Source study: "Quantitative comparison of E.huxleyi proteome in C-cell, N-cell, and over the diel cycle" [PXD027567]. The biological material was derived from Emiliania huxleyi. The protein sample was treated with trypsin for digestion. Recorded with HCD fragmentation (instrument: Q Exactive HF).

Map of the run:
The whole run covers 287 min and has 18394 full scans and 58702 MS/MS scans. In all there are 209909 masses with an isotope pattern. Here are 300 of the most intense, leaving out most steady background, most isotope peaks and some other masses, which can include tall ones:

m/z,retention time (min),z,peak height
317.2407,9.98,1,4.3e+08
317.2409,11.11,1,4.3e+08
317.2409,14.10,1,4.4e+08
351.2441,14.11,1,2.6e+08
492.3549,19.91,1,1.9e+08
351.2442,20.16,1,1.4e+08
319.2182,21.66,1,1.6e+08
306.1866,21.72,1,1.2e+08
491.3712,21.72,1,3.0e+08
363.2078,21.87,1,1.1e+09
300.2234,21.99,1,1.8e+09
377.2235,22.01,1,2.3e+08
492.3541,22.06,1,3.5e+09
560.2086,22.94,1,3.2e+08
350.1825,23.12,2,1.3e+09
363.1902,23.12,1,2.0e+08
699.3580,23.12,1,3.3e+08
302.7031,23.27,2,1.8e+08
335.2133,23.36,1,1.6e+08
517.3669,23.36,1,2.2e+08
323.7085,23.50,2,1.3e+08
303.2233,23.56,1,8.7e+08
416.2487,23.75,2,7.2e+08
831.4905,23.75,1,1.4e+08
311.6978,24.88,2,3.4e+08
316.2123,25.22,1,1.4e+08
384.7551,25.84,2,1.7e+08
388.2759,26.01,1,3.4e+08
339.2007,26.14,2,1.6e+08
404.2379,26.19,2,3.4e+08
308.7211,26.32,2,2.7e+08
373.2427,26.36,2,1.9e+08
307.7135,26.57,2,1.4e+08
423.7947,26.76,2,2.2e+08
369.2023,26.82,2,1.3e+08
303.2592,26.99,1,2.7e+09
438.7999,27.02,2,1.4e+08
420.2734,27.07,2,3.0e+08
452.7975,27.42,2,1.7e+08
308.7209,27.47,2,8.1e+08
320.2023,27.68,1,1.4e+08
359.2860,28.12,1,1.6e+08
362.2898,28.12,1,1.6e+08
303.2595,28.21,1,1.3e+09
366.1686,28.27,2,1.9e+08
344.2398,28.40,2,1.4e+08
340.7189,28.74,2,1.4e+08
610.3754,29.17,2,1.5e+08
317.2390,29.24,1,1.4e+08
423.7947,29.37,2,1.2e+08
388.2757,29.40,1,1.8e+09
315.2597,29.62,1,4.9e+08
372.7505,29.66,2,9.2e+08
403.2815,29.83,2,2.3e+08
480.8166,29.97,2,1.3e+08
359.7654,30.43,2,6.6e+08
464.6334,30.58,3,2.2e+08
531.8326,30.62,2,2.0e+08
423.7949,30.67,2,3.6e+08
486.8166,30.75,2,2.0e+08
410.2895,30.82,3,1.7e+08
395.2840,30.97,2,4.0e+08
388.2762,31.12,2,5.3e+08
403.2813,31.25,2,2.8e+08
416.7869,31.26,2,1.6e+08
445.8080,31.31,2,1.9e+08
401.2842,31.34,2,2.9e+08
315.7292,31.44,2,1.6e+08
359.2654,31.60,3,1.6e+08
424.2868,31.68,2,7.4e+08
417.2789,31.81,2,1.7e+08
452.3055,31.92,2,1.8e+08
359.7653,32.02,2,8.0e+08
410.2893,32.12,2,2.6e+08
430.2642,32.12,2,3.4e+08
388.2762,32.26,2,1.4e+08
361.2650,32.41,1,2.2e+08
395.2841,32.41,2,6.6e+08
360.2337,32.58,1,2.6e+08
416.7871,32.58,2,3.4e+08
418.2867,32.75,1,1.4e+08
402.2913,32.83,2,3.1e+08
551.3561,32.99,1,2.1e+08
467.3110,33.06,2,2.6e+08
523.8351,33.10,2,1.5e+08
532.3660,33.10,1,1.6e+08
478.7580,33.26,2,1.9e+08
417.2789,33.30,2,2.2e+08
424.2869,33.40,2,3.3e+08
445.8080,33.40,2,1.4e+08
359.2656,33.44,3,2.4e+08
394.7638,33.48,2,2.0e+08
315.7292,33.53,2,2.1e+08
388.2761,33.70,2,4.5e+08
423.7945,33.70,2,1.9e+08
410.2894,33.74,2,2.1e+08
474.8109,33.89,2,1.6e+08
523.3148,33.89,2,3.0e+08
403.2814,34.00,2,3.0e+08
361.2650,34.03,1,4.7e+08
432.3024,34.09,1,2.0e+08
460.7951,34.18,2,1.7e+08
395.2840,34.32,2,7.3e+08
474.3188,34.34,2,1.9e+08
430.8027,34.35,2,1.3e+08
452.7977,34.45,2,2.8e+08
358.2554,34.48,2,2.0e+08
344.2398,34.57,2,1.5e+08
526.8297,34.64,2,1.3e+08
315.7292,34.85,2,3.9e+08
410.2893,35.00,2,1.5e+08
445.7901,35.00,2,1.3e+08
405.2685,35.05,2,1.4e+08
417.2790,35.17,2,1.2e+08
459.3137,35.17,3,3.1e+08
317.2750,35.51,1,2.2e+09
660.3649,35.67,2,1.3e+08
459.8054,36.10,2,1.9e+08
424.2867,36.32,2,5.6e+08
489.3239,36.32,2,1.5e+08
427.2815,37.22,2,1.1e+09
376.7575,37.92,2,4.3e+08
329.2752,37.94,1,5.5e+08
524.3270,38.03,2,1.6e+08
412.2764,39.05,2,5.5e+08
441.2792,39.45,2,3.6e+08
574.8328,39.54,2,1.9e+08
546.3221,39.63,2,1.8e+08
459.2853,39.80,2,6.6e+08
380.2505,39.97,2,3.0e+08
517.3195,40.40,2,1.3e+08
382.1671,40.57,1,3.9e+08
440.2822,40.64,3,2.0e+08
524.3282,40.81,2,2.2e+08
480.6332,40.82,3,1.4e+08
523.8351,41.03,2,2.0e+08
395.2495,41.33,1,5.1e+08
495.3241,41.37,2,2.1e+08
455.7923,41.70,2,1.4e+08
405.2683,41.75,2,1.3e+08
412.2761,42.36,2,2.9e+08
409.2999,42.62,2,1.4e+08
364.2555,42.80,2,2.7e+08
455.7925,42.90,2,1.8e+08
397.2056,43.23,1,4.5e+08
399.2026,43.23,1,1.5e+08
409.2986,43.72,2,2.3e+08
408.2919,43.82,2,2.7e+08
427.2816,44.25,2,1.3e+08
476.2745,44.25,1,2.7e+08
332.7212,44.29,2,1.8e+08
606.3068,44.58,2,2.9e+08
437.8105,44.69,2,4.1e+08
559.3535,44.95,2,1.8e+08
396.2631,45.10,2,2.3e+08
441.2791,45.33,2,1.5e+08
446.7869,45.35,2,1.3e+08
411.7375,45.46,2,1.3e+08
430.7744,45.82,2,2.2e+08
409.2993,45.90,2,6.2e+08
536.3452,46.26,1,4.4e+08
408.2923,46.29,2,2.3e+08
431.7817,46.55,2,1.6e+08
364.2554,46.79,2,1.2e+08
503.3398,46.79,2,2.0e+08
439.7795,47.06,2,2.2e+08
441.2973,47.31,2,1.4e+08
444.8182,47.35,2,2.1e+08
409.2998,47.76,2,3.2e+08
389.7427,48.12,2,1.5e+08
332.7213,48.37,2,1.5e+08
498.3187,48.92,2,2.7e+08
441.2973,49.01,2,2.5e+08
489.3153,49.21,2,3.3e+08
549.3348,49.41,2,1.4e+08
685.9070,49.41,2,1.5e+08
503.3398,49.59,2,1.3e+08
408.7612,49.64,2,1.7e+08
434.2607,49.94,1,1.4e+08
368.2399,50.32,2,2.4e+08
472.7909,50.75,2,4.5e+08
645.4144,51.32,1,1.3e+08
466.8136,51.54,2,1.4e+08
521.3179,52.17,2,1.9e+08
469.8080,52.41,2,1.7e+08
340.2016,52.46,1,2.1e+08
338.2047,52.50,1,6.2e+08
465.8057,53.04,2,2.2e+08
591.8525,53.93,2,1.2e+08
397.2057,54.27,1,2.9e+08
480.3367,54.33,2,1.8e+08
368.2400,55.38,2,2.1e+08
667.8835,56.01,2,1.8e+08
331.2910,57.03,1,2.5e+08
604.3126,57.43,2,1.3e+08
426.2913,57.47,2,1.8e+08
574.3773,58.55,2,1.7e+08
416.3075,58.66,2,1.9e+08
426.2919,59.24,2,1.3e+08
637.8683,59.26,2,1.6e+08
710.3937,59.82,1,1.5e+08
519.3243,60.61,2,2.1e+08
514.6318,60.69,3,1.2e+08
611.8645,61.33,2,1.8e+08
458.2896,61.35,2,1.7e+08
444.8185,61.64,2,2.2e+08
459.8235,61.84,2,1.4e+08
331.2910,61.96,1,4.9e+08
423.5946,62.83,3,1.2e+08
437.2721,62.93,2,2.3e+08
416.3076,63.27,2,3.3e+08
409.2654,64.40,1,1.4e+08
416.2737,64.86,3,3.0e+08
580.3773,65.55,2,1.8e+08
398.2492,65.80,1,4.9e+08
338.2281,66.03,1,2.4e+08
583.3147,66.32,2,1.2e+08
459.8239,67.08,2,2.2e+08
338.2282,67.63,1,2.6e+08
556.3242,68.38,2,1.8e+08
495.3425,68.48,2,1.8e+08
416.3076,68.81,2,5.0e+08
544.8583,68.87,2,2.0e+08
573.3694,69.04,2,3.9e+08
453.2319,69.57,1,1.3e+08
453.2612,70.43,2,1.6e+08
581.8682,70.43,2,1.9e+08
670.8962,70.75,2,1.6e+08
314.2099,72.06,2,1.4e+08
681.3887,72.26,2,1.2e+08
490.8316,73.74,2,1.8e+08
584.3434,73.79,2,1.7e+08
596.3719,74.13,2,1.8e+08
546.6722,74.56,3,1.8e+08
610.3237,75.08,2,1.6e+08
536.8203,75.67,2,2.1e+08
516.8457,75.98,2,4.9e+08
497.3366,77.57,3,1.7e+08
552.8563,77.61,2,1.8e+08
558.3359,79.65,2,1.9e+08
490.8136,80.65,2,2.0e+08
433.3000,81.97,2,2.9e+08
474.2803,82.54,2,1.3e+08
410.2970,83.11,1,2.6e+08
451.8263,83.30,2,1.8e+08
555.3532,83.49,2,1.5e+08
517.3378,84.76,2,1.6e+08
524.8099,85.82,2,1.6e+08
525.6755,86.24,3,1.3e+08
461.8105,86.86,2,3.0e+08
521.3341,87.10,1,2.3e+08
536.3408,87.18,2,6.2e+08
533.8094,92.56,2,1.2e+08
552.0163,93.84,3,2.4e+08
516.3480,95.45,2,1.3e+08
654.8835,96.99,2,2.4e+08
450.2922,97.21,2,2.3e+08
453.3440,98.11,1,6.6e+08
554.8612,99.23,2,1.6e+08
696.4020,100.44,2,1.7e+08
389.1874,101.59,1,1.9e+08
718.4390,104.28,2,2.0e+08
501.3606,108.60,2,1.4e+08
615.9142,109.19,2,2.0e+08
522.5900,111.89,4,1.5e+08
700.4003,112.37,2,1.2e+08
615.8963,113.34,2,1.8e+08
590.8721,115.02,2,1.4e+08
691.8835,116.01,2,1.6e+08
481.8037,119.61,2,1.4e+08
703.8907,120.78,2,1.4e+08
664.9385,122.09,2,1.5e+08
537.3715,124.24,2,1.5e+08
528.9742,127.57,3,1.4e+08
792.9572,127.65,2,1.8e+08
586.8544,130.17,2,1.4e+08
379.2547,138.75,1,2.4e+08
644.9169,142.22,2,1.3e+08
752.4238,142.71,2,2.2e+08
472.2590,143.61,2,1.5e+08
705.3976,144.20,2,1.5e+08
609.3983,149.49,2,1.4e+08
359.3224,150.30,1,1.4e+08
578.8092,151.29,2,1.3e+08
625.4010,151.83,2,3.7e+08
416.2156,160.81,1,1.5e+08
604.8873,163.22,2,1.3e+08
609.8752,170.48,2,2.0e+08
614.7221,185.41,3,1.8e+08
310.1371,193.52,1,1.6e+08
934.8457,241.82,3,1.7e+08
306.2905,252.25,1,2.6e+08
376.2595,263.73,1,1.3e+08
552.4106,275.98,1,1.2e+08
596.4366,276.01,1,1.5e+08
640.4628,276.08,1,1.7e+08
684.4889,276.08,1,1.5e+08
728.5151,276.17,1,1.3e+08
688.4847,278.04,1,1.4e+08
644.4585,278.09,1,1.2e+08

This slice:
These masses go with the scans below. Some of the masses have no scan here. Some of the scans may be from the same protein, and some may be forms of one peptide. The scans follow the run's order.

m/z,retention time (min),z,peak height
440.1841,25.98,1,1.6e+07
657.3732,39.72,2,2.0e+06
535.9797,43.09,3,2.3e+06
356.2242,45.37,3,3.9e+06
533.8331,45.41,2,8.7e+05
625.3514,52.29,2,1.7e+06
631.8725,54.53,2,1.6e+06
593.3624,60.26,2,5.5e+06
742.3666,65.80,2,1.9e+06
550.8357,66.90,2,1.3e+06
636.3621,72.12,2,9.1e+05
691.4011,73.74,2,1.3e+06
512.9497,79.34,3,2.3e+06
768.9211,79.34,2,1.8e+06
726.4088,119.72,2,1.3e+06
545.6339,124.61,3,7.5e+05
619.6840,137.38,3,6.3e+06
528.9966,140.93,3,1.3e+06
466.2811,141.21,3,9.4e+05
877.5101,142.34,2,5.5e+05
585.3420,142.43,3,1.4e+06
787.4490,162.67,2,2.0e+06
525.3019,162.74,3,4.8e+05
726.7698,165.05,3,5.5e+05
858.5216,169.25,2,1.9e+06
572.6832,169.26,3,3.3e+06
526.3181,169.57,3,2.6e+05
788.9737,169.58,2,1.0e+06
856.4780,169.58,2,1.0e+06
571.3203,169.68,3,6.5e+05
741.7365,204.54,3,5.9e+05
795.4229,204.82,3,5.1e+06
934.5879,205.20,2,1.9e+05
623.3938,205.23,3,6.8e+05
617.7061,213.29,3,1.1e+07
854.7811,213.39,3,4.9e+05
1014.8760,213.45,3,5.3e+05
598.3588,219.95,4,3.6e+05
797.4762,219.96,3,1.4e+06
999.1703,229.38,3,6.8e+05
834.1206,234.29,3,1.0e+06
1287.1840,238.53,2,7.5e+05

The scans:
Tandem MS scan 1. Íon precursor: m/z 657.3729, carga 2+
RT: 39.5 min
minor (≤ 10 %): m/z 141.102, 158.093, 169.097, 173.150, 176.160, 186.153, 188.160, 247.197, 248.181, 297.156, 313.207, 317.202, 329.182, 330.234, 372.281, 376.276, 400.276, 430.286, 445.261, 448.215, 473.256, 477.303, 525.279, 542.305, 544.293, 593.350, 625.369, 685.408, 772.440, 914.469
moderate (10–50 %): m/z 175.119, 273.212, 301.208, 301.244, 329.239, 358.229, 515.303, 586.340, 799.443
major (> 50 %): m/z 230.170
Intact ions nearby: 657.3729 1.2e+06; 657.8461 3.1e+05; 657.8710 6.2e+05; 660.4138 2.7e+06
Possible sequences:
* [+229.1629]-AVDAVSPAQAR (confident)
From: Uncharacterized protein (EMIHUDRAFT_469914, R1CDF0)
Fragment annotation:
230.170 → cleaved tag
175.119 → y1
515.303 → b3
301.208 → b1
273.212 → a1
799.443 → y8
586.340 → b4
297.156 → internal PAQ
158.093 → y1-NH3
400.276 → b2
685.408 → b5
772.440 → b6
372.281 → a2
542.305 → y5
525.279 → y5-NH3
914.469 → y9

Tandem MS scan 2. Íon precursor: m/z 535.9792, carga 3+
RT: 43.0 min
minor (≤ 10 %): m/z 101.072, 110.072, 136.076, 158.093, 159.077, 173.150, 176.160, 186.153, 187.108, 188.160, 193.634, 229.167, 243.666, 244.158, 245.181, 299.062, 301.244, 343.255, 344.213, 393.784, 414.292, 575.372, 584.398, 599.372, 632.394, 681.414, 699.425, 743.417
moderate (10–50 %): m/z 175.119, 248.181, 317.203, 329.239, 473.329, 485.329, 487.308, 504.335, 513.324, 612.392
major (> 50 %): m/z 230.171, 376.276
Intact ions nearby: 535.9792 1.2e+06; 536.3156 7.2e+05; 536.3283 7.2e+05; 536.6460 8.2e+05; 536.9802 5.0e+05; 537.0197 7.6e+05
Possible sequences:
* [+229.1629]-SPVVSSSTGAQK[+229.1629] (confident)
From: Uncharacterized protein (EMIHUDRAFT_363581, R1FLC8)
Fragment annotation:
230.171 → cleaved tag
376.276 → y1
513.324 → b3
612.392 → b4
317.203 → b1
504.335 → y2
485.329 → a3
487.308 → y2-NH3
632.394 → y4
575.372 → y3
681.414 → b5-H2O
187.108 → internal VS
244.158 → y2-NH3 2+
584.398 → a4
699.425 → b5
101.072 → imm. Q
159.077 → internal TG

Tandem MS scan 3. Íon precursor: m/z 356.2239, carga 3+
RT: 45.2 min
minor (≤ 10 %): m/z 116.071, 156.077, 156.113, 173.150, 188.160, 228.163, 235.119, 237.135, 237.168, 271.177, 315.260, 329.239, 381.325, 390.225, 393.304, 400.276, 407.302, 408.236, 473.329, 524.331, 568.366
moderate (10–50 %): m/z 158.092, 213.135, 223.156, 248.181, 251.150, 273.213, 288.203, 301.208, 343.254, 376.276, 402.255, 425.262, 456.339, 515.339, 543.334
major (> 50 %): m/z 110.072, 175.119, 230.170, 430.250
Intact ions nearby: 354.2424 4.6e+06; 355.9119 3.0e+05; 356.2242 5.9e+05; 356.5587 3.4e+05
Possible sequences:
* [+229.1629]-AEIVHIR (fairly confident)
From: SUI1 domain-containing protein (EMIHUDRAFT_363263, R1DIE6)
Fragment annotation:
430.250 → b2
110.072 → imm. H
230.170 → cleaved tag
175.119 → y1
301.208 → b1
425.262 → y3
288.203 → y2
402.255 → a2
213.135 → y3 2+
543.334 → b3
223.156 → internal HI-CO
251.150 → internal HI
273.213 → a1
158.092 → y1-NH3
515.339 → a3
237.135 → internal VH
524.331 → y4
271.177 → y2-NH3
408.236 → y3-NH3

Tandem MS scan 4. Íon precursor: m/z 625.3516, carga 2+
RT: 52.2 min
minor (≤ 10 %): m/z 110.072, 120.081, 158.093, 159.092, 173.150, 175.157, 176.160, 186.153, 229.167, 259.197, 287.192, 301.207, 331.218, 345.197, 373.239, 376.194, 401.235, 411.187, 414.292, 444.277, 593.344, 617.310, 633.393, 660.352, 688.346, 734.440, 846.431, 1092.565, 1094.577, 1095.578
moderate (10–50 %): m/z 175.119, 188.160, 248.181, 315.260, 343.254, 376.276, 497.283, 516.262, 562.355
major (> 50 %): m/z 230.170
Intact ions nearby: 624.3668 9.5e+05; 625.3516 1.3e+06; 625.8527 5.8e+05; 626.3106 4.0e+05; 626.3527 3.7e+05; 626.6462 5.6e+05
Possible sequences:
* [+229.1629]-GNDTAWK[+229.1629] (confident)
From: Uncharacterized protein (EHUX00137_LOCUS42695, A0A6T0FCQ5)
Fragment annotation:
230.170 → cleaved tag
516.262 → b3
376.276 → y1
562.355 → y2
617.310 → b4
734.440 → y4
688.346 → b5
287.192 → b1
401.235 → b2
633.393 → y3
660.352 → a5
259.197 → a1
159.092 → imm. W
373.239 → a2

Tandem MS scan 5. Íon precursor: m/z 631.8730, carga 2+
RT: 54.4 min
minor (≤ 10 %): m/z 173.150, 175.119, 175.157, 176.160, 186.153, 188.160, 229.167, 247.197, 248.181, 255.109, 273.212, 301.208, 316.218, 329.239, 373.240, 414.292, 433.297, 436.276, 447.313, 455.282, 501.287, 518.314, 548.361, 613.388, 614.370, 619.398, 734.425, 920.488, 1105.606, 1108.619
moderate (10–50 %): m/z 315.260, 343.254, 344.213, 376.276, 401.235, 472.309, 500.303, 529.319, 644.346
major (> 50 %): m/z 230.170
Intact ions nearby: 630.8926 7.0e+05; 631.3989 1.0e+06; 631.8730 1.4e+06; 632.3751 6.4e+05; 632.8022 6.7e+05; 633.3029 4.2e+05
Possible sequences:
* [+229.1629]-LADDATAK[+229.1629] (confident)
From: Uncharacterized protein (EHUX00137_LOCUS255, A0A6V2KMQ6)
Fragment annotation:
230.170 → cleaved tag
376.276 → y1
343.254 → b1
315.260 → a1
644.346 → b4
529.319 → b3
619.398 → y4
447.313 → y2
414.292 → b2
548.361 → y3
734.425 → y5
920.488 → y7

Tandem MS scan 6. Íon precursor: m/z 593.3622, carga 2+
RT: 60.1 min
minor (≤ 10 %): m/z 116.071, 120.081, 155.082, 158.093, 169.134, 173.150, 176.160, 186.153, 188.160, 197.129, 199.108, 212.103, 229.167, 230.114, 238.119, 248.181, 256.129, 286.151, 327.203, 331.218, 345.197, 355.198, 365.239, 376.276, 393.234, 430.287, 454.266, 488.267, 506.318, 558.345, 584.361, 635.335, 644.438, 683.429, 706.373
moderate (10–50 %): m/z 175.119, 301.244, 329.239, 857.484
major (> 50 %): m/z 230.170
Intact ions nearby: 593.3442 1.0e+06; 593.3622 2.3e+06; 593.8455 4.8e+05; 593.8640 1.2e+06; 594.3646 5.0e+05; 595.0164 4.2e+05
Possible sequences:
* [+229.1629]-VPTGVVTQR (confident)
From: Mitochondrial carrier (EMIHUDRAFT_44452, R1E4Q6)
Fragment annotation:
230.170 → cleaved tag
301.244 → a1
329.239 → b1
175.119 → y1
857.484 → y8
355.198 → internal PTGV
158.093 → y1-NH3
584.361 → b4
683.429 → b5
256.129 → internal PTG
454.266 → internal PTGVV
238.119 → internal PTG-H2O
286.151 → y2-NH3

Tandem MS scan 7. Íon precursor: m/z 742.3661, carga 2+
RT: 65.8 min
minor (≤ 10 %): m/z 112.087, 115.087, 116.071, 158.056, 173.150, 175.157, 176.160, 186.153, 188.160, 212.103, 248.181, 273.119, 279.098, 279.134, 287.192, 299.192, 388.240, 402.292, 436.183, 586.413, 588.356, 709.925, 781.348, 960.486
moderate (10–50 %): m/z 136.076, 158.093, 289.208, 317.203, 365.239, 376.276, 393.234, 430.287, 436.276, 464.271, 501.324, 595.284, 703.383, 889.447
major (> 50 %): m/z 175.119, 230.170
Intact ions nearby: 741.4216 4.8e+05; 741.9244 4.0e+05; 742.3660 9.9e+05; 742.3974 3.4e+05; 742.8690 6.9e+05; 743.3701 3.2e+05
Possible sequences:
* [+229.1629]-SLASDADAAYDR (confident)
From: 3-isopropylmalate dehydratase (EHUX00137_LOCUS14781, A0A7S3S746)
Fragment annotation:
230.170 → cleaved tag
175.119 → y1
595.284 → y5
317.203 → b1
136.076 → imm. Y
430.287 → b2
889.447 → b7
703.383 → b5
501.324 → b3
289.208 → a1
158.093 → y1-NH3
402.292 → a2
781.348 → y7
273.119 → y2-NH3
436.183 → y3-NH3
588.356 → b4
960.486 → b8
279.098 → internal YD
112.087 → imm. R-NH3

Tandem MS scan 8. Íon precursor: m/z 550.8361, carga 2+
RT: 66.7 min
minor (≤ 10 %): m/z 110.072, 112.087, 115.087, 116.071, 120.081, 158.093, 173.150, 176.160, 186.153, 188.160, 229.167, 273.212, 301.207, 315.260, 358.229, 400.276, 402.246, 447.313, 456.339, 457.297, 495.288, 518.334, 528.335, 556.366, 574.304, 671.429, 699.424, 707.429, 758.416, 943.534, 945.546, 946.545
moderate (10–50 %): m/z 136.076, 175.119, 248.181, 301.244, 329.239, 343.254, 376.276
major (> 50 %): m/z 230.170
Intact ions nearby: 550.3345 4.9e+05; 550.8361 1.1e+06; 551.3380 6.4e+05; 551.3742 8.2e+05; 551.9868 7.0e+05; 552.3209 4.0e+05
Possible sequences:
* [+229.1629]-IIGGEVAGR (tentative)
* [+229.1629]-LGGALLGDR (doubtful)
* [+229.1629]-LLDQVQR (doubtful)
Another sequence also explains some of the peaks.
From: Enoyl reductase (ER) domain-containing protein (EHUX00137_LOCUS22908, A0A7S3SMQ1), if the peptide is right
Fragment annotation, taking the likeliest candidate:
230.170 → cleaved tag
175.119 → y1
343.254 → b1
315.260 → a1
158.093 → y1-NH3
699.424 → b5
402.246 → y4
671.429 → a5
758.416 → y8
456.339 → b2
112.087 → imm. R-NH3

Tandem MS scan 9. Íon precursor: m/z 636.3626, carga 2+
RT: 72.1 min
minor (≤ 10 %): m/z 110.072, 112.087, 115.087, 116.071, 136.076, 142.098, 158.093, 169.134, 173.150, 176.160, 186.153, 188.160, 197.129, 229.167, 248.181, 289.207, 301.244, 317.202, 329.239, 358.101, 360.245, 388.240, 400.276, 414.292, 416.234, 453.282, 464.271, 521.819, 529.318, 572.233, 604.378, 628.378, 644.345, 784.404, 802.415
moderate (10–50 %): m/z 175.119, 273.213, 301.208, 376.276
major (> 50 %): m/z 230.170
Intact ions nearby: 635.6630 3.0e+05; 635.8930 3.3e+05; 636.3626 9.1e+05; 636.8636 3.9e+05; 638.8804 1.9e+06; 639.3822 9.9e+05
Possible sequences:
* [+229.1629]-ALDDASPVVR (confident)
From: Uncharacterized protein (EHUX00137_LOCUS7524, A0A7S3W3E4)
Fragment annotation:
230.170 → cleaved tag
175.119 → y1
301.208 → b1
273.213 → a1
628.378 → y6
644.345 → b4
158.093 → y1-NH3
529.318 → b3
784.404 → b6-H2O
802.415 → b6
414.292 → b2
453.282 → y4-NH3
112.087 → imm. R-NH3

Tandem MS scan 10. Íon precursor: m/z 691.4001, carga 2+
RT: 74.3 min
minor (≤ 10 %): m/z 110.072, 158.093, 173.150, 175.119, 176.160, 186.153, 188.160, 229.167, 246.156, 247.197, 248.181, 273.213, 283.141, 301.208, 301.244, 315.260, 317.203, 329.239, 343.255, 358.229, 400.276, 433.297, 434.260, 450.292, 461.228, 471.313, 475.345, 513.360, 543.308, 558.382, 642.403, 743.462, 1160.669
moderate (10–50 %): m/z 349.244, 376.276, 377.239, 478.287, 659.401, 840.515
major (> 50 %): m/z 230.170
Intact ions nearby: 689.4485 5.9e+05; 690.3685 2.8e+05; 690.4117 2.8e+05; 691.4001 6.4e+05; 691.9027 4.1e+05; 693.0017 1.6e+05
Possible sequences:
* [+229.1629]-FTPGQM[+15.9949]VK[+229.1629] (tentative)
From: Peptidyl-prolyl cis-trans isomerase (EHUX00137_LOCUS47897, A0A7S3U442), if the peptide is right
Fragment annotation:
230.170 → cleaved tag
376.276 → y1
659.401 → prec-CH4SO 2+
377.239 → b1
478.287 → b2
840.515 → y6-CH4SO
349.244 → a1
558.382 → y3-CH4SO
450.292 → a2
475.345 → y2
743.462 → y5-CH4SO
283.141 → internal PGQ

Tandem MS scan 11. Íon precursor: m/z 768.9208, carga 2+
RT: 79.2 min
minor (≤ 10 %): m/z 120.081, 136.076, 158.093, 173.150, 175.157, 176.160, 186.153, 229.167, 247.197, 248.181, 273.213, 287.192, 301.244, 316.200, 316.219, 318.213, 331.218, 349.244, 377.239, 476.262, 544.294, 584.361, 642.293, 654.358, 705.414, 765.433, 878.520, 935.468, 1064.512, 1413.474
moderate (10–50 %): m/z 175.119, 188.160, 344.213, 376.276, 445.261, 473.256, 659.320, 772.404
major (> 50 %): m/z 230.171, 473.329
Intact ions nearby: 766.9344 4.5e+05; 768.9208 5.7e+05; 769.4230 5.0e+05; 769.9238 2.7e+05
Possible sequences:
* [+229.1629]-NEADIYEPK[+229.1629] (confident)
From: Peptidyl-prolyl cis-trans isomerase (EHUX00137_LOCUS47897, A0A7S3U442)
Fragment annotation:
230.171 → cleaved tag
473.329 → y2
659.320 → b4
376.276 → y1
473.256 → b2
344.213 → b1
445.261 → a2
772.404 → b5
935.468 → b6
544.294 → b3
316.219 → a1
136.076 → imm. Y
1064.512 → b7
878.520 → y5
584.361 → y3-H2O
765.433 → y4
642.293 → b4-NH3

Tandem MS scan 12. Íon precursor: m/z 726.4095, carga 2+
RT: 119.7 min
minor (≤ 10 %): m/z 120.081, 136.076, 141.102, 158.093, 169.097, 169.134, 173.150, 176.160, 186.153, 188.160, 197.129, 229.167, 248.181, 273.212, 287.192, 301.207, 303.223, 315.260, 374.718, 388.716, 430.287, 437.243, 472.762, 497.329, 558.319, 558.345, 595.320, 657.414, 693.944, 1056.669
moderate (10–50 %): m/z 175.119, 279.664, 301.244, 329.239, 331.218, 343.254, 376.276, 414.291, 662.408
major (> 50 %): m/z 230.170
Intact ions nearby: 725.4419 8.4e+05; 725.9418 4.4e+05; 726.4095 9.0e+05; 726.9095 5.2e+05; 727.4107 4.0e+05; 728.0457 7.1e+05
Possible sequences:
* [+229.1629]-VTQVAESYGLR (confident)
From: Uncharacterized protein (EHUX00137_LOCUS42695, A0A6T0FCQ5)
Fragment annotation:
230.170 → cleaved tag
175.119 → y1
301.244 → a1
329.239 → b1
558.345 → b3
136.076 → imm. Y
158.093 → y1-NH3
595.320 → y5
657.414 → b4
430.287 → b2

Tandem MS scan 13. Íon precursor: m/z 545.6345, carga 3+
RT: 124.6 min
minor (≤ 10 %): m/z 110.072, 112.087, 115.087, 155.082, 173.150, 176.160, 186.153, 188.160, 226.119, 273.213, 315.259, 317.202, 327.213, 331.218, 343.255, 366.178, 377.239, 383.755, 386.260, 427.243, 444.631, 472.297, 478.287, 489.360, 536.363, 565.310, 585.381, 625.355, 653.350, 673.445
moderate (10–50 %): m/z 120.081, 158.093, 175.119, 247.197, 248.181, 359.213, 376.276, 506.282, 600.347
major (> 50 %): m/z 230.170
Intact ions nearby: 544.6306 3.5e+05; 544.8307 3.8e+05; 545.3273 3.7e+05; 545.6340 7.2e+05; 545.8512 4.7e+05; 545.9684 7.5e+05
Possible sequences:
* [+229.1629]-FEFPERPGALSR (fairly confident)
From: threonine ammonia-lyase (EMIHUDRAFT_465191, R1D849)
Fragment annotation:
230.170 → cleaved tag
175.119 → y1
120.081 → imm. F
506.282 → b2
600.347 → y6
158.093 → y1-NH3
226.119 → internal PGA
653.350 → b3
377.239 → b1
112.087 → imm. R-NH3
478.287 → a2
565.310 → y10 2+
625.355 → a3

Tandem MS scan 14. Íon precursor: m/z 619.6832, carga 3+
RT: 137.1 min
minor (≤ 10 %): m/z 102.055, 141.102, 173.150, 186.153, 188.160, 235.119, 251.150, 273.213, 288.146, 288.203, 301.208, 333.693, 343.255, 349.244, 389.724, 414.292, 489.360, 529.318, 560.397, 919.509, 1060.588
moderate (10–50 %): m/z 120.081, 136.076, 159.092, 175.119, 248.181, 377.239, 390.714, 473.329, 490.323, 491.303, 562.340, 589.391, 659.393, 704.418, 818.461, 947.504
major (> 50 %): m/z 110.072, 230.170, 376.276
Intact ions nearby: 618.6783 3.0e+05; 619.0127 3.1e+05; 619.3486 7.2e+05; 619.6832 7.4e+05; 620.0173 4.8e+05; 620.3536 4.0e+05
Possible sequences:
* [+229.1629]-FLVDNELHPADK[+229.1629] via the M+1 peak (confident)
From: SUI1 domain-containing protein (EMIHUDRAFT_363263, R1DIE6)
Fragment annotation:
230.170 → cleaved tag
110.072 → imm. H
376.276 → y1
659.393 → y4
947.504 → b6
490.323 → b2
704.418 → b4
377.239 → b1
491.303 → y2
120.081 → imm. F
562.340 → y3
589.391 → b3
818.461 → b5
389.724 → y5-H2O 2+
919.509 → a6
349.244 → a1
235.119 → internal HP
1060.588 → b7
251.150 → internal LH
102.055 → imm. E

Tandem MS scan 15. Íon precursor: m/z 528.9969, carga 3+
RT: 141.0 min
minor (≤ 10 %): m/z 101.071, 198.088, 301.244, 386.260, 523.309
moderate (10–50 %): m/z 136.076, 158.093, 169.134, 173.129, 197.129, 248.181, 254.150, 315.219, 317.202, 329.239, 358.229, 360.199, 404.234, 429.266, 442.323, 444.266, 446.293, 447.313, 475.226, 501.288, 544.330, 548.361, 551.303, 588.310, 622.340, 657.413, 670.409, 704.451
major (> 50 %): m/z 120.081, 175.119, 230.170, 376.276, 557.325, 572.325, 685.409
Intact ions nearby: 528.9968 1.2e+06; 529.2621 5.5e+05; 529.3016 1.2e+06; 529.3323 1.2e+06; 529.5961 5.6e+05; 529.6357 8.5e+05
Possible sequences:
* [+229.1629]-VDGALPVGVTAK[+229.1629] (confident)
From: 3-isopropylmalate dehydratase (EHUX00137_LOCUS14781, A0A7S3S746)
Fragment annotation:
230.170 → cleaved tag
376.276 → y1
572.325 → b4
685.409 → b5
447.313 → y2
548.361 → y3
254.150 → internal PVG
544.330 → a4
329.239 → b1
501.288 → b3
444.266 → b2
704.451 → y5
657.413 → a5
301.244 → a1

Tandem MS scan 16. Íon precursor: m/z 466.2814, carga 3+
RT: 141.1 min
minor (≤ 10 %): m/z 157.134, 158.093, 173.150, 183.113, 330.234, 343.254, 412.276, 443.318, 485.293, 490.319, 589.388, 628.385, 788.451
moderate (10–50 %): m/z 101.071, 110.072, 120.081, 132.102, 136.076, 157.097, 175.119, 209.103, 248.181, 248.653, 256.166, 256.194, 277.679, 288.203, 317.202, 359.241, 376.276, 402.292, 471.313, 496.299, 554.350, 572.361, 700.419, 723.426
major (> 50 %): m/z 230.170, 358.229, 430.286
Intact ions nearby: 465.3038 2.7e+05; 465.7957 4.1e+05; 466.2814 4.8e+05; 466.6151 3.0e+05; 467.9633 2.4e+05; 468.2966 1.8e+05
Possible sequences:
* [+229.1629]-SLPFGGLHALR (confident)
From: Uncharacterized protein (EMIHUDRAFT_469914, R1CDF0)
Fragment annotation:
430.286 → b2
230.170 → cleaved tag
110.072 → imm. H
317.202 → b1
175.119 → y1
248.653 → y4 2+
120.081 → imm. F
402.292 → a2
359.241 → y3
209.103 → internal HA
496.299 → y4
288.203 → y2
723.426 → y7
412.276 → b2-H2O
158.093 → y1-NH3
788.451 → b6

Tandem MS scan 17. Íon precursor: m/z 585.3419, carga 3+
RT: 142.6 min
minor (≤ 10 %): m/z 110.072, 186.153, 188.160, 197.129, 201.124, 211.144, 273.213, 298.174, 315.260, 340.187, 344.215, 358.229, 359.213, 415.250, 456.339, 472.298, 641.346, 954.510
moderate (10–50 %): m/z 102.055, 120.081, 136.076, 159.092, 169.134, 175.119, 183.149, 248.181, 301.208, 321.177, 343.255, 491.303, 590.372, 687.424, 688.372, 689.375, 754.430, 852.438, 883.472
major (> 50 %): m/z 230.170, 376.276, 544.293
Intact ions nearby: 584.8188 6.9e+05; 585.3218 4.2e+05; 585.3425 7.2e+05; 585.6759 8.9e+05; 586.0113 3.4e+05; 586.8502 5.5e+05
Possible sequences:
* [+229.1629]-QGEPLEAIPVDK[+229.1629] (confident)
From: 3-isopropylmalate dehydratase (EHUX00137_LOCUS14781, A0A7S3S746)
Fragment annotation:
230.170 → cleaved tag
376.276 → y1
544.293 → b3
491.303 → y2
687.424 → y4
590.372 → y3
102.055 → imm. E
883.472 → b6
754.430 → b5
340.187 → internal EPL
344.215 → y4 2+
954.510 → b7
358.229 → b1
641.346 → b4
415.250 → b2

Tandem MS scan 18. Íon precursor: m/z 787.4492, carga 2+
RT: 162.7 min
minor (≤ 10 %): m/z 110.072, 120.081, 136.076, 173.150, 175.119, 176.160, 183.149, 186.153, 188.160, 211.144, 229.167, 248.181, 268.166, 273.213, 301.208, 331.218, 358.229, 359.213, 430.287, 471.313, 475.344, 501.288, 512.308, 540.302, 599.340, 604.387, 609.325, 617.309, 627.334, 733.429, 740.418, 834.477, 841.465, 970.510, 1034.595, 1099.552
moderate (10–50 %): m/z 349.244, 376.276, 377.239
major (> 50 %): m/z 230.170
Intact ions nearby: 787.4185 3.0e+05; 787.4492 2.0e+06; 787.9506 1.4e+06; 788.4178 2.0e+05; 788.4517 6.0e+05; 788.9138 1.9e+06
Possible sequences:
* [+229.1629]-FYSLTEEVK[+229.1629] (confident)
From: Uncharacterized protein (EMIHUDRAFT_469914, R1CDF0)
Fragment annotation:
230.170 → cleaved tag
376.276 → y1
377.239 → b1
349.244 → a1
627.334 → b3
475.344 → y2
540.302 → b2
604.387 → y3
120.081 → imm. F
512.308 → a2
136.076 → imm. Y
970.510 → b6
834.477 → y5
609.325 → b3-H2O
1099.552 → b7
841.465 → b5
740.418 → b4
1034.595 → y7
733.429 → y4

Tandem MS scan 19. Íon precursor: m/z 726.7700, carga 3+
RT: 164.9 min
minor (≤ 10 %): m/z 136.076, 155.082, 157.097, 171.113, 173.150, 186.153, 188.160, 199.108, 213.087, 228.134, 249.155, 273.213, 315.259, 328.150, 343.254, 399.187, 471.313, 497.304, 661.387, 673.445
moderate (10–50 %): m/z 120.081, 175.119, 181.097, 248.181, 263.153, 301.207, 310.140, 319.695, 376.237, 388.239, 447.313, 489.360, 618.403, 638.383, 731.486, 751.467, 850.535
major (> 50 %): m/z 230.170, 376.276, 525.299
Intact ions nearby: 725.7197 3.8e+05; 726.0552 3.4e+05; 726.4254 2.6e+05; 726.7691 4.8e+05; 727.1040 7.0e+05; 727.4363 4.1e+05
Possible sequences:
* [+229.1629]-ASHILVPTEAQALEIK[+229.1629] (confident)
From: Peptidyl-prolyl cis-trans isomerase (EHUX00137_LOCUS47897, A0A7S3U442)
Fragment annotation:
230.170 → cleaved tag
376.276 → y1
525.299 → b3
489.360 → y2
638.383 → b4
319.695 → b4 2+
751.467 → b5
618.403 → y3
263.153 → b3 2+
850.535 → b6
301.207 → b1
376.237 → b5 2+
181.097 → internal PT-H2O
731.486 → y4
388.239 → b2
310.140 → internal PTE-H2O
497.304 → a3
328.150 → internal PTE
199.108 → internal PT
399.187 → internal PTEA
273.213 → a1
171.113 → internal PT-CO

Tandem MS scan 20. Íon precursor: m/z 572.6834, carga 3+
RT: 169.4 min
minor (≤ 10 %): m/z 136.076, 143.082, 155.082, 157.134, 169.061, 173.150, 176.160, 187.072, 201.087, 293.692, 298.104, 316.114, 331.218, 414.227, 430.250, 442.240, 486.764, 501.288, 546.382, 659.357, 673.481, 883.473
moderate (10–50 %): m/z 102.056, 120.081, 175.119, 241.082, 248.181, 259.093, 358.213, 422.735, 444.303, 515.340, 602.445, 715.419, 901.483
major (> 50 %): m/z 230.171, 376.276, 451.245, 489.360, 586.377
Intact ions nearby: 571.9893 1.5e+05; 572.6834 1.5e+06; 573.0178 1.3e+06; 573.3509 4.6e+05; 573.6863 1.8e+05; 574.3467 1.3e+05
Possible sequences:
* [+229.1629]-TIAAEEGAAALLK[+229.1629] (confident)
From: Mitochondrial carrier (EMIHUDRAFT_44452, R1E4Q6)
Fragment annotation:
376.276 → y1
489.360 → y2
230.171 → cleaved tag
586.377 → b4
715.419 → b5
515.340 → b3
102.056 → imm. E
602.445 → y3
901.483 → b7
259.093 → internal EE
444.303 → b2
241.082 → internal EE-H2O
673.481 → y4
187.072 → internal EG
298.104 → internal EEG-H2O
201.087 → internal AE
316.114 → internal EEG
331.218 → b1
883.473 → b7-H2O
143.082 → internal AA
169.061 → internal EG-H2O

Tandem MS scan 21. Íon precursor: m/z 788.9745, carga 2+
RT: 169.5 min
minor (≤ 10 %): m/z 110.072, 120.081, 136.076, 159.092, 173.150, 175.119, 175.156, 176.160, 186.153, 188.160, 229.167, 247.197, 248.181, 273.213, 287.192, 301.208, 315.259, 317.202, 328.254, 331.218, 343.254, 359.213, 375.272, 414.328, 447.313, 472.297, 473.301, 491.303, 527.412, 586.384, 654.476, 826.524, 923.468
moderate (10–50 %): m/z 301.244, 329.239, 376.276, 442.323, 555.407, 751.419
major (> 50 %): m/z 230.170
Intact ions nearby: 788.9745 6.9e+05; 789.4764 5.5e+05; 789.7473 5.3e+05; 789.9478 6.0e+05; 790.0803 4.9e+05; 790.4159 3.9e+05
Possible sequences:
* [+229.1629]-VLLVGDPYDK[+229.1629] (confident)
From: Uncharacterized protein (EHUX00137_LOCUS42695, A0A6T0FCQ5)
Fragment annotation:
230.170 → cleaved tag
376.276 → y1
329.239 → b1
442.323 → b2
555.407 → b3
301.244 → a1
751.419 → y4
826.524 → b6
136.076 → imm. Y
491.303 → y2
654.476 → b4
414.328 → a2
527.412 → a3
923.468 → y6

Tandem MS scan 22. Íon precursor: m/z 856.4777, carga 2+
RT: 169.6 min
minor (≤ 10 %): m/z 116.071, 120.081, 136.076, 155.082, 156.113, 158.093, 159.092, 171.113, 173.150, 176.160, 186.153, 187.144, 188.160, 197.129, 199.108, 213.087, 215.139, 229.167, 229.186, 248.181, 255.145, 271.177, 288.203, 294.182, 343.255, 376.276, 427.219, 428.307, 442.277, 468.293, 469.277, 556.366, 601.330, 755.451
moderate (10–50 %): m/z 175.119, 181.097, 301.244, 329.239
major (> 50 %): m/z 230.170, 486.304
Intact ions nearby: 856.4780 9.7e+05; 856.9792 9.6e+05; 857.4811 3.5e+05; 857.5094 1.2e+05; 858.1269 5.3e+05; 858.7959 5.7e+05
Possible sequences:
* [+229.1629]-VPTLDQIDDPTLR (confident)
From: 3-isopropylmalate dehydratase (EHUX00137_LOCUS14781, A0A7S3S746)
Fragment annotation:
230.170 → cleaved tag
486.304 → y4
301.244 → a1
329.239 → b1
175.119 → y1
181.097 → internal PT-H2O
199.108 → internal PT
468.293 → y4-H2O
469.277 → y4-NH3
158.093 → y1-NH3
171.113 → internal PT-CO
187.144 → internal TL-CO
755.451 → b5
427.219 → internal PTLD
601.330 → y5
271.177 → y2-NH3
213.087 → internal DP
197.129 → internal TL-H2O
215.139 → internal TL
288.203 → y2

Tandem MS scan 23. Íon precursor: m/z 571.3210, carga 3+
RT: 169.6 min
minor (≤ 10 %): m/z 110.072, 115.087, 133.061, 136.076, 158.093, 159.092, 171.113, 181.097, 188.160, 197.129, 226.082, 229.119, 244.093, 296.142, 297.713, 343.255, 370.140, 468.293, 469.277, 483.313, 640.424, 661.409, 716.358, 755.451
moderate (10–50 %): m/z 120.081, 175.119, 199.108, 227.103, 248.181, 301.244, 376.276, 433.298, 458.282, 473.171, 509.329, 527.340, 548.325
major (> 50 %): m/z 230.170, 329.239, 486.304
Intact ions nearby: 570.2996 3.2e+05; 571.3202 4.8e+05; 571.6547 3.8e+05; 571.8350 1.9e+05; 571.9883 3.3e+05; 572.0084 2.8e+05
Same neutral mass as scan 22, in a different charge state and at about the same time. Recurring here: that scan's b1, b5, y1 and y4.
Possible sequences:
* [+229.1629]-VPTLDQIDDPTLR (confident)
From: 3-isopropylmalate dehydratase (EHUX00137_LOCUS14781, A0A7S3S746)
Fragment annotation:
230.170 → cleaved tag
486.304 → y4
329.239 → b1
527.340 → b3
175.119 → y1
509.329 → b3-H2O
301.244 → a1
199.108 → internal PT
640.424 → b4
244.093 → internal DQ
229.119 → internal LD
181.097 → internal PT-H2O
468.293 → y4-H2O
755.451 → b5
158.093 → y1-NH3
171.113 → internal PT-CO
716.358 → y6
469.277 → y4-NH3

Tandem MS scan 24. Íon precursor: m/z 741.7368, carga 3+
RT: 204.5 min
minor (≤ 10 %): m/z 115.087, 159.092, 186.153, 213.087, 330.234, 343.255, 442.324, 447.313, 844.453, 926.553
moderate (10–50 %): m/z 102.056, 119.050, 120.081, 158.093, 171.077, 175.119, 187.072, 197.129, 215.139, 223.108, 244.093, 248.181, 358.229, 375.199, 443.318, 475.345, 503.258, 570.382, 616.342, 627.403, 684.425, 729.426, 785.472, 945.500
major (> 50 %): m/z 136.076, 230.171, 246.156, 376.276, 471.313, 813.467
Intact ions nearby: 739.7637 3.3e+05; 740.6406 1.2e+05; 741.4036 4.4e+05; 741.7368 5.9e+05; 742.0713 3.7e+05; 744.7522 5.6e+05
Possible sequences:
* [+229.1629]-QIVGGEITSYTDLLQEAR via the M+1 peak (confident)
From: Uncharacterized protein (EHUX00137_LOCUS255, A0A6V2KMQ6)
Fragment annotation:
230.171 → cleaved tag
136.076 → imm. Y
813.467 → b6
471.313 → b2
246.156 → y2
570.382 → b3
358.229 → b1
175.119 → y1
684.425 → b5
627.403 → b4
616.342 → y5
503.258 → y4
197.129 → internal IT-H2O
158.093 → y1-NH3
729.426 → y6
375.199 → y3
187.072 → internal GE
785.472 → a6
945.500 → y8
244.093 → internal GGE
102.056 → imm. E
215.139 → internal IT
443.318 → a2
844.453 → y7
330.234 → a1
926.553 → b7

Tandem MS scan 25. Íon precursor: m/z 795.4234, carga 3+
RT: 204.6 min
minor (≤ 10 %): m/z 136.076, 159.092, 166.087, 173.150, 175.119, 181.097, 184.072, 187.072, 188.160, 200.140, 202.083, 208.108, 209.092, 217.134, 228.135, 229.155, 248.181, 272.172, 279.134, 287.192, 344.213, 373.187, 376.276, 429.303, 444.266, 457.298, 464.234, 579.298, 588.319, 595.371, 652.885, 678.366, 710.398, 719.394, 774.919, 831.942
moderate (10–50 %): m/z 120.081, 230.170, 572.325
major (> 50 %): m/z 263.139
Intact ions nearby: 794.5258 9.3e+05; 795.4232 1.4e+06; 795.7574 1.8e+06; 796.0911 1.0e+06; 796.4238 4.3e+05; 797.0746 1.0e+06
Possible sequences:
* [+229.1629]-DVPEGEAASSLVDVAAVSALPR via the M+2 peak (doubtful)
* [+229.1629]-GGGGASGRGGGGRGGADGLLLNGER (doubtful)
Another sequence also explains some of the peaks.
From: Enoyl reductase (ER) domain-containing protein (EHUX00137_LOCUS22908, A0A7S3SMQ1), if the peptide is right
Fragment annotation, taking the likeliest candidate:
230.170 → cleaved tag
175.119 → y1
719.394 → y15-H2O 2+
272.172 → y2
444.266 → b2

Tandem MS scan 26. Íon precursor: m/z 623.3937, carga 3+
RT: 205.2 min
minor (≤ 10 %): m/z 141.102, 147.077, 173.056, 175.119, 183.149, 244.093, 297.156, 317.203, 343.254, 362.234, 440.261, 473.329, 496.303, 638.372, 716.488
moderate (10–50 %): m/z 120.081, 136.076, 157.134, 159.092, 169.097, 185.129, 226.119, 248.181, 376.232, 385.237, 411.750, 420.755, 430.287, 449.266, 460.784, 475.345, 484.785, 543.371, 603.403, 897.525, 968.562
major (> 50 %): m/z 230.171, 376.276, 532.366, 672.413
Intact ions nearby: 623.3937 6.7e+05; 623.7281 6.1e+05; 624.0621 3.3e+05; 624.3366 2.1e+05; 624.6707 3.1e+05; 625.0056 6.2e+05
Possible sequences:
* [+229.1629]-SILEPAGALAIAGVK[+229.1629] (confident)
From: threonine ammonia-lyase (EMIHUDRAFT_465191, R1D849)
Fragment annotation:
376.276 → y1
532.366 → y3
230.171 → cleaved tag
672.413 → b4
968.562 → b8
226.119 → internal PAG
603.403 → y4
475.345 → y2
543.371 → b3
897.525 → b7
430.287 → b2
157.134 → internal AL-CO
185.129 → internal AL
169.097 → internal PA
297.156 → internal PAGA
317.203 → b1
141.102 → internal PA-CO
716.488 → y5

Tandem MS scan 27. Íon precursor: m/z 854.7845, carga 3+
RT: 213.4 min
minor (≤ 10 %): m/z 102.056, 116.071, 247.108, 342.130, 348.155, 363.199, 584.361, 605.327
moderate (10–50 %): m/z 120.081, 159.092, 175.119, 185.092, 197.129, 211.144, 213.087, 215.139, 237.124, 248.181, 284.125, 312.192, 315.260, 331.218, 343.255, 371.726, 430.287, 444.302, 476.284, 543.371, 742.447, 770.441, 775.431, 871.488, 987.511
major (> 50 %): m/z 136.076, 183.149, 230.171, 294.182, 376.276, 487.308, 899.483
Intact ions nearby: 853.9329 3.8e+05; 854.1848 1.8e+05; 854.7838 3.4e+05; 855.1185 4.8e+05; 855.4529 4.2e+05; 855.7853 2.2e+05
Possible sequences:
* [+229.1629]-ISGPWEPLTYTTPDAVELTSR (confident)
From: Uncharacterized protein (EMIHUDRAFT_469914, R1CDF0)
Fragment annotation:
230.171 → cleaved tag
899.483 → b6
294.182 → internal PLT-H2O
136.076 → imm. Y
487.308 → b3
343.255 → b1
987.511 → y9
312.192 → internal PLT
175.119 → y1
315.260 → a1
430.287 → b2
770.441 → b5
775.431 → y7
284.125 → internal PDA
871.488 → a6
742.447 → a5
159.092 → imm. W
476.284 → y4
102.056 → imm. E
584.361 → b4
605.327 → y5
363.199 → y3

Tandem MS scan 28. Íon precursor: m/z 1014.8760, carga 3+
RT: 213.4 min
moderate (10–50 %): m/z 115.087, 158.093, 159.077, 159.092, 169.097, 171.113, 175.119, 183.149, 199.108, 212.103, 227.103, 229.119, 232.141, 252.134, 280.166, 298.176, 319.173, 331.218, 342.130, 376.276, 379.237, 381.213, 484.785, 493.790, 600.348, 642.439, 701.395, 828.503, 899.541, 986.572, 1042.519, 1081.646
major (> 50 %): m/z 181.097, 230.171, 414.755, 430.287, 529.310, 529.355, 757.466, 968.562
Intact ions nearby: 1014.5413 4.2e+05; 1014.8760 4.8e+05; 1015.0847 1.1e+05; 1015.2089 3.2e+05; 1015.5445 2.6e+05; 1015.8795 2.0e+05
Possible sequences:
* [+229.1629]-TVVIDAASIAPTVTWGTSPEDTAPISGR via the M+1 peak (confident)
From: 3-isopropylmalate dehydratase (EHUX00137_LOCUS14781, A0A7S3S746)
Fragment annotation:
529.355 → b3
529.310 → y5
968.562 → b8-H2O
181.097 → internal PT-H2O
230.171 → cleaved tag
757.466 → b5
430.287 → b2
159.092 → imm. W
642.439 → b4
319.173 → y3
199.108 → internal PT
175.119 → y1
280.166 → internal PTV-H2O
899.541 → b7
232.141 → y2
171.113 → internal PT-CO
331.218 → b1
828.503 → b6
229.119 → internal ID
986.572 → b8
1042.519 → y10
600.348 → y6
1081.646 → b9-H2O
342.130 → internal PED
227.103 → internal PE
701.395 → y7
169.097 → internal AP
158.093 → y1-NH3
298.176 → internal PTV
159.077 → internal AS

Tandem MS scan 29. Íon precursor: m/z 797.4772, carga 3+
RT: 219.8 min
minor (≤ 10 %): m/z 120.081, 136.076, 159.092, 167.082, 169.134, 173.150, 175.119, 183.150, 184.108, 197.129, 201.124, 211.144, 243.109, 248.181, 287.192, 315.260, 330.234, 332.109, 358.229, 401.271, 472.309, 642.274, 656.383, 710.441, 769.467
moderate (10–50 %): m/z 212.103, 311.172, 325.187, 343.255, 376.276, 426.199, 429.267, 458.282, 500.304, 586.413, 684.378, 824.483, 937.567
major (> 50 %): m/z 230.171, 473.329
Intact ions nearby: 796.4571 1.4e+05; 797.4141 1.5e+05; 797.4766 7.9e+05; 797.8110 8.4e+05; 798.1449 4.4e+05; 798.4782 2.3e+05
Possible sequences:
* [+229.1629]-GAAAPLNIPNVDTDLIIPK[+229.1629] (confident)
From: 3-isopropylmalate dehydratase (EHUX00137_LOCUS14781, A0A7S3S746)
Fragment annotation:
473.329 → y2
230.171 → cleaved tag
376.276 → y1
500.304 → b4
212.103 → internal PN
429.267 → b3
824.483 → b7
586.413 → y3
937.567 → b8
325.187 → internal PLN
311.172 → internal PNV
426.199 → internal PNVD
358.229 → b2
642.274 → internal PNVDTD
183.150 → internal PL-CO
710.441 → b6
472.309 → a4
211.144 → internal PL
330.234 → a2
184.108 → internal PN-CO
287.192 → b1
401.271 → a3
332.109 → internal DTD

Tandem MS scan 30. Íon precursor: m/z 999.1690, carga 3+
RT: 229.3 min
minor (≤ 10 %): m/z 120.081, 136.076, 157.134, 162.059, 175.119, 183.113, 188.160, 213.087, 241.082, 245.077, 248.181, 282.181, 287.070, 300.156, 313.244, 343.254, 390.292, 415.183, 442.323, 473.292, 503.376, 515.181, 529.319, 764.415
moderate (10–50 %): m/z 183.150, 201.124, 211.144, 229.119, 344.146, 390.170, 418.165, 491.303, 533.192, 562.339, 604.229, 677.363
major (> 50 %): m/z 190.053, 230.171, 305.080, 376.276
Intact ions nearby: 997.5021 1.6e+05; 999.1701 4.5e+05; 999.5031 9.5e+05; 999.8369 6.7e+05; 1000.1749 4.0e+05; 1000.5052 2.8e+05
Possible sequences:
* [+42.0106]-M[+15.9949]DLDALSGFK[+229.1629]DPIAALDEEDADK[+229.1629] (fairly confident)
From: SUI1 domain-containing protein (EMIHUDRAFT_363263, R1DIE6)
Fragment annotation:
190.053 → b1
376.276 → y1
230.171 → cleaved tag
305.080 → b2
201.124 → internal LS
491.303 → y2
344.146 → internal DLD
562.339 → y3
183.150 → internal PI-CO
533.192 → b4
418.165 → b3
229.119 → internal DL
604.229 → b5
390.170 → a3
211.144 → internal PI
677.363 → y4
241.082 → b2-CH4SO
282.181 → internal PIA
415.183 → internal DLDA
473.292 → y2-H2O
162.059 → a1
120.081 → imm. F
213.087 → internal DP
287.070 → b2-H2O
183.113 → internal LS-H2O
245.077 → internal DE
300.156 → internal LDA
515.181 → b4-H2O

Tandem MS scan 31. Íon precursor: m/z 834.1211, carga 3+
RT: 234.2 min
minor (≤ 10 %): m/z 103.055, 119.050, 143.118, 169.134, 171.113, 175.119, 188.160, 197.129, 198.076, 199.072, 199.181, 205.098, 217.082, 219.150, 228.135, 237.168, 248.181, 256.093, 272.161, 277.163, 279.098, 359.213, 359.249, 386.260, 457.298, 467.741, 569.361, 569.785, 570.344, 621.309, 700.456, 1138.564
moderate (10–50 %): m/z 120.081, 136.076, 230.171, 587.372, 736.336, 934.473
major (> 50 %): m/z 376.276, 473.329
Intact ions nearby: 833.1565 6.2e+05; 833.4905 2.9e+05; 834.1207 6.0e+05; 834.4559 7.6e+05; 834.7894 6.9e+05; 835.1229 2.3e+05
Possible sequences:
* [+229.1629]-EFDDVVFGLYDTGLINPK[+229.1629] (confident)
From: Peptidyl-prolyl cis-trans isomerase (EHUX00137_LOCUS47897, A0A7S3U442)
Fragment annotation:
473.329 → y2
376.276 → y1
230.171 → cleaved tag
120.081 → imm. F
136.076 → imm. Y
934.473 → b6
736.336 → b4
587.372 → y3
700.456 → y4
143.118 → internal GL-CO
569.361 → y3-H2O
621.309 → b3
1138.564 → b8
217.082 → internal DT
205.098 → internal FG
279.098 → internal YD
359.213 → b1
237.168 → y2 2+
199.072 → internal DT-H2O
570.344 → y3-NH3
228.135 → internal IN
272.161 → internal TGL
171.113 → internal GL
359.249 → y1-NH3

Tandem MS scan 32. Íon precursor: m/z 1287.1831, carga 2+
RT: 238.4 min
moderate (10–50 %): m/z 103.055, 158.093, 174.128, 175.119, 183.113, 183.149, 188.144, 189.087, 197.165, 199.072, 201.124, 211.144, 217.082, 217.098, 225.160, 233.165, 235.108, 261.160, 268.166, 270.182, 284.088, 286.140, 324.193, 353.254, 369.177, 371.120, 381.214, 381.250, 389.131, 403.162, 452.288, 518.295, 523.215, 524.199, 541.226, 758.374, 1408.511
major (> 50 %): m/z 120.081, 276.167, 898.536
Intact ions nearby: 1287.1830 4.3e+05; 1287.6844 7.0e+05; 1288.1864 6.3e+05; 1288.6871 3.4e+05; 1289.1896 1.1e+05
Possible sequences: unidentified

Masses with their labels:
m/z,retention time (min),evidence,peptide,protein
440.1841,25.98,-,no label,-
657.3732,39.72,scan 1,[+229.1629]-AVDAVSPAQAR,Uncharacterized protein (R1CDF0)
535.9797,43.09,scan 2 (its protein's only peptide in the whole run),[+229.1629]-SPVVSSSTGAQK[+229.1629],Uncharacterized protein (R1FLC8) (rests on one peptide)
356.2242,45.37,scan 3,[+229.1629]-AEIVHIR,SUI1 domain-containing protein (R1DIE6)
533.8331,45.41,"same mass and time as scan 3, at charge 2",[+229.1629]-AEIVHIR,SUI1 domain-containing protein (R1DIE6)
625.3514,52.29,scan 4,[+229.1629]-GNDTAWK[+229.1629],Uncharacterized protein (A0A6T0FCQ5)
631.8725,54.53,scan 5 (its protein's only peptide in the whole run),[+229.1629]-LADDATAK[+229.1629],Uncharacterized protein (A0A6V2KMQ6) (rests on one peptide)
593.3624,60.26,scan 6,[+229.1629]-VPTGVVTQR,Mitochondrial carrier (R1E4Q6)
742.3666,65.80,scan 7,[+229.1629]-SLASDADAAYDR,3-isopropylmalate dehydratase (A0A7S3S746)
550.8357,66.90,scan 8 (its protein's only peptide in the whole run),[+229.1629]-IIGGEVAGR (only a guess),"Enoyl reductase (ER) domain-containing protein (A0A7S3SMQ1), if the peptide is right (rests on one peptide)"
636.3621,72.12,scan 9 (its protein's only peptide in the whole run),[+229.1629]-ALDDASPVVR,Uncharacterized protein (A0A7S3W3E4) (rests on one peptide)
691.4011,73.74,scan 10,[+229.1629]-FTPGQM[+15.9949]VK[+229.1629] (uncertain),"Peptidyl-prolyl cis-trans isomerase (A0A7S3U442), if the peptide is right"
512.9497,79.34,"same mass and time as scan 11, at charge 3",[+229.1629]-NEADIYEPK[+229.1629],Peptidyl-prolyl cis-trans isomerase (A0A7S3U442)
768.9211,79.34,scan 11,[+229.1629]-NEADIYEPK[+229.1629],Peptidyl-prolyl cis-trans isomerase (A0A7S3U442)
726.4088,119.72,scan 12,[+229.1629]-VTQVAESYGLR,Uncharacterized protein (A0A6T0FCQ5)
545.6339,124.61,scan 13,[+229.1629]-FEFPERPGALSR,threonine ammonia-lyase (R1D849)
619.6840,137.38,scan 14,[+229.1629]-FLVDNELHPADK[+229.1629] via the M+1 peak,SUI1 domain-containing protein (R1DIE6)
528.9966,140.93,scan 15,[+229.1629]-VDGALPVGVTAK[+229.1629],3-isopropylmalate dehydratase (A0A7S3S746)
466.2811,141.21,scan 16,[+229.1629]-SLPFGGLHALR,Uncharacterized protein (R1CDF0)
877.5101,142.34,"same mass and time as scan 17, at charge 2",[+229.1629]-QGEPLEAIPVDK[+229.1629],3-isopropylmalate dehydratase (A0A7S3S746)
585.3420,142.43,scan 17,[+229.1629]-QGEPLEAIPVDK[+229.1629],3-isopropylmalate dehydratase (A0A7S3S746)
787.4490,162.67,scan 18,[+229.1629]-FYSLTEEVK[+229.1629],Uncharacterized protein (R1CDF0)
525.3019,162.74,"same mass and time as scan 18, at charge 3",[+229.1629]-FYSLTEEVK[+229.1629],Uncharacterized protein (R1CDF0)
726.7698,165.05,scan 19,[+229.1629]-ASHILVPTEAQALEIK[+229.1629],Peptidyl-prolyl cis-trans isomerase (A0A7S3U442)
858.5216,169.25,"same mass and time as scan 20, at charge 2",[+229.1629]-TIAAEEGAAALLK[+229.1629],Mitochondrial carrier (R1E4Q6)
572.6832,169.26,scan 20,[+229.1629]-TIAAEEGAAALLK[+229.1629],Mitochondrial carrier (R1E4Q6)
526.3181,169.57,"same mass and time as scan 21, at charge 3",[+229.1629]-VLLVGDPYDK[+229.1629],Uncharacterized protein (A0A6T0FCQ5)
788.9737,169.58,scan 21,[+229.1629]-VLLVGDPYDK[+229.1629],Uncharacterized protein (A0A6T0FCQ5)
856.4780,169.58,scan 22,[+229.1629]-VPTLDQIDDPTLR,3-isopropylmalate dehydratase (A0A7S3S746)
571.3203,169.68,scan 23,[+229.1629]-VPTLDQIDDPTLR,3-isopropylmalate dehydratase (A0A7S3S746)
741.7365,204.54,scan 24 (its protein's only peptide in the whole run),[+229.1629]-QIVGGEITSYTDLLQEAR via the M+1 peak,Uncharacterized protein (A0A6V2KMQ6) (rests on one peptide)
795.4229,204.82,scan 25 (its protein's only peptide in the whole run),[+229.1629]-DVPEGEAASSLVDVAAVSALPR via the M+2 peak (only a guess),"Enoyl reductase (ER) domain-containing protein (A0A7S3SMQ1), if the peptide is right (rests on one peptide)"
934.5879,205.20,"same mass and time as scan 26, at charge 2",[+229.1629]-SILEPAGALAIAGVK[+229.1629],threonine ammonia-lyase (R1D849)
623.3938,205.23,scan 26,[+229.1629]-SILEPAGALAIAGVK[+229.1629],threonine ammonia-lyase (R1D849)
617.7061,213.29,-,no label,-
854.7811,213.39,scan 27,[+229.1629]-ISGPWEPLTYTTPDAVELTSR,Uncharacterized protein (R1CDF0)
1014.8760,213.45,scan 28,[+229.1629]-TVVIDAASIAPTVTWGTSPEDTAPISGR via the M+1 peak,3-isopropylmalate dehydratase (A0A7S3S746)
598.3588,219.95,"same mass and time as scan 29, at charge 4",[+229.1629]-GAAAPLNIPNVDTDLIIPK[+229.1629],3-isopropylmalate dehydratase (A0A7S3S746)
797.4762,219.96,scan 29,[+229.1629]-GAAAPLNIPNVDTDLIIPK[+229.1629],3-isopropylmalate dehydratase (A0A7S3S746)
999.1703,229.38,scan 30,[+42.0106]-M[+15.9949]DLDALSGFK[+229.1629]DPIAALDEEDADK[+229.1629],SUI1 domain-containing protein (R1DIE6)
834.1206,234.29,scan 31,[+229.1629]-EFDDVVFGLYDTGLINPK[+229.1629],Peptidyl-prolyl cis-trans isomerase (A0A7S3U442)
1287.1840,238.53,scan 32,no label,-

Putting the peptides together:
- Scans 1, 16, 18 and 27: 4 peptides of Uncharacterized protein (EMIHUDRAFT_469914, R1CDF0). These scans cover residues 510-520, 530-550, 595-603 and 612-622 of its 651 residues.
- Scans 3, 14 and 30: 3 peptides of SUI1 domain-containing protein (EMIHUDRAFT_363263, R1DIE6). These scans cover residues 1-23, 36-42 and 108-119 of its 126 residues.
- Scans 4, 12 and 21: 3 peptides of Uncharacterized protein (EHUX00137_LOCUS42695, A0A6T0FCQ5). These scans cover residues 126-146 and 360-366 of its 407 residues.
- Scans 5 and 24: 2 peptides of Uncharacterized protein (EHUX00137_LOCUS255, A0A6V2KMQ6). These scans cover residues 81-98 and 105-112 of its 144 residues.
- Scans 6 and 20: 2 peptides of Mitochondrial carrier (EMIHUDRAFT_44452, R1E4Q6). These scans cover residues 102-110 and 209-221 of its 237 residues.
- Scans 7, 15, 17, 22, 23, 28 and 29: 6 peptides of 3-isopropylmalate dehydratase (EHUX00137_LOCUS14781, A0A7S3S746). These scans cover residues 177-188, 273-325, 341-352 and 535-553 of its 792 residues.
- Scans 11, 19 and 31: 3 peptides of Peptidyl-prolyl cis-trans isomerase (EHUX00137_LOCUS47897, A0A7S3U442). These scans cover residues 88-103 and 143-169 of its 208 residues. Scan 10 may belong here too.
- Scans 13 and 26: 2 peptides of threonine ammonia-lyase (EMIHUDRAFT_465191, R1D849). These scans cover residues 339-353 and 477-488 of its 555 residues.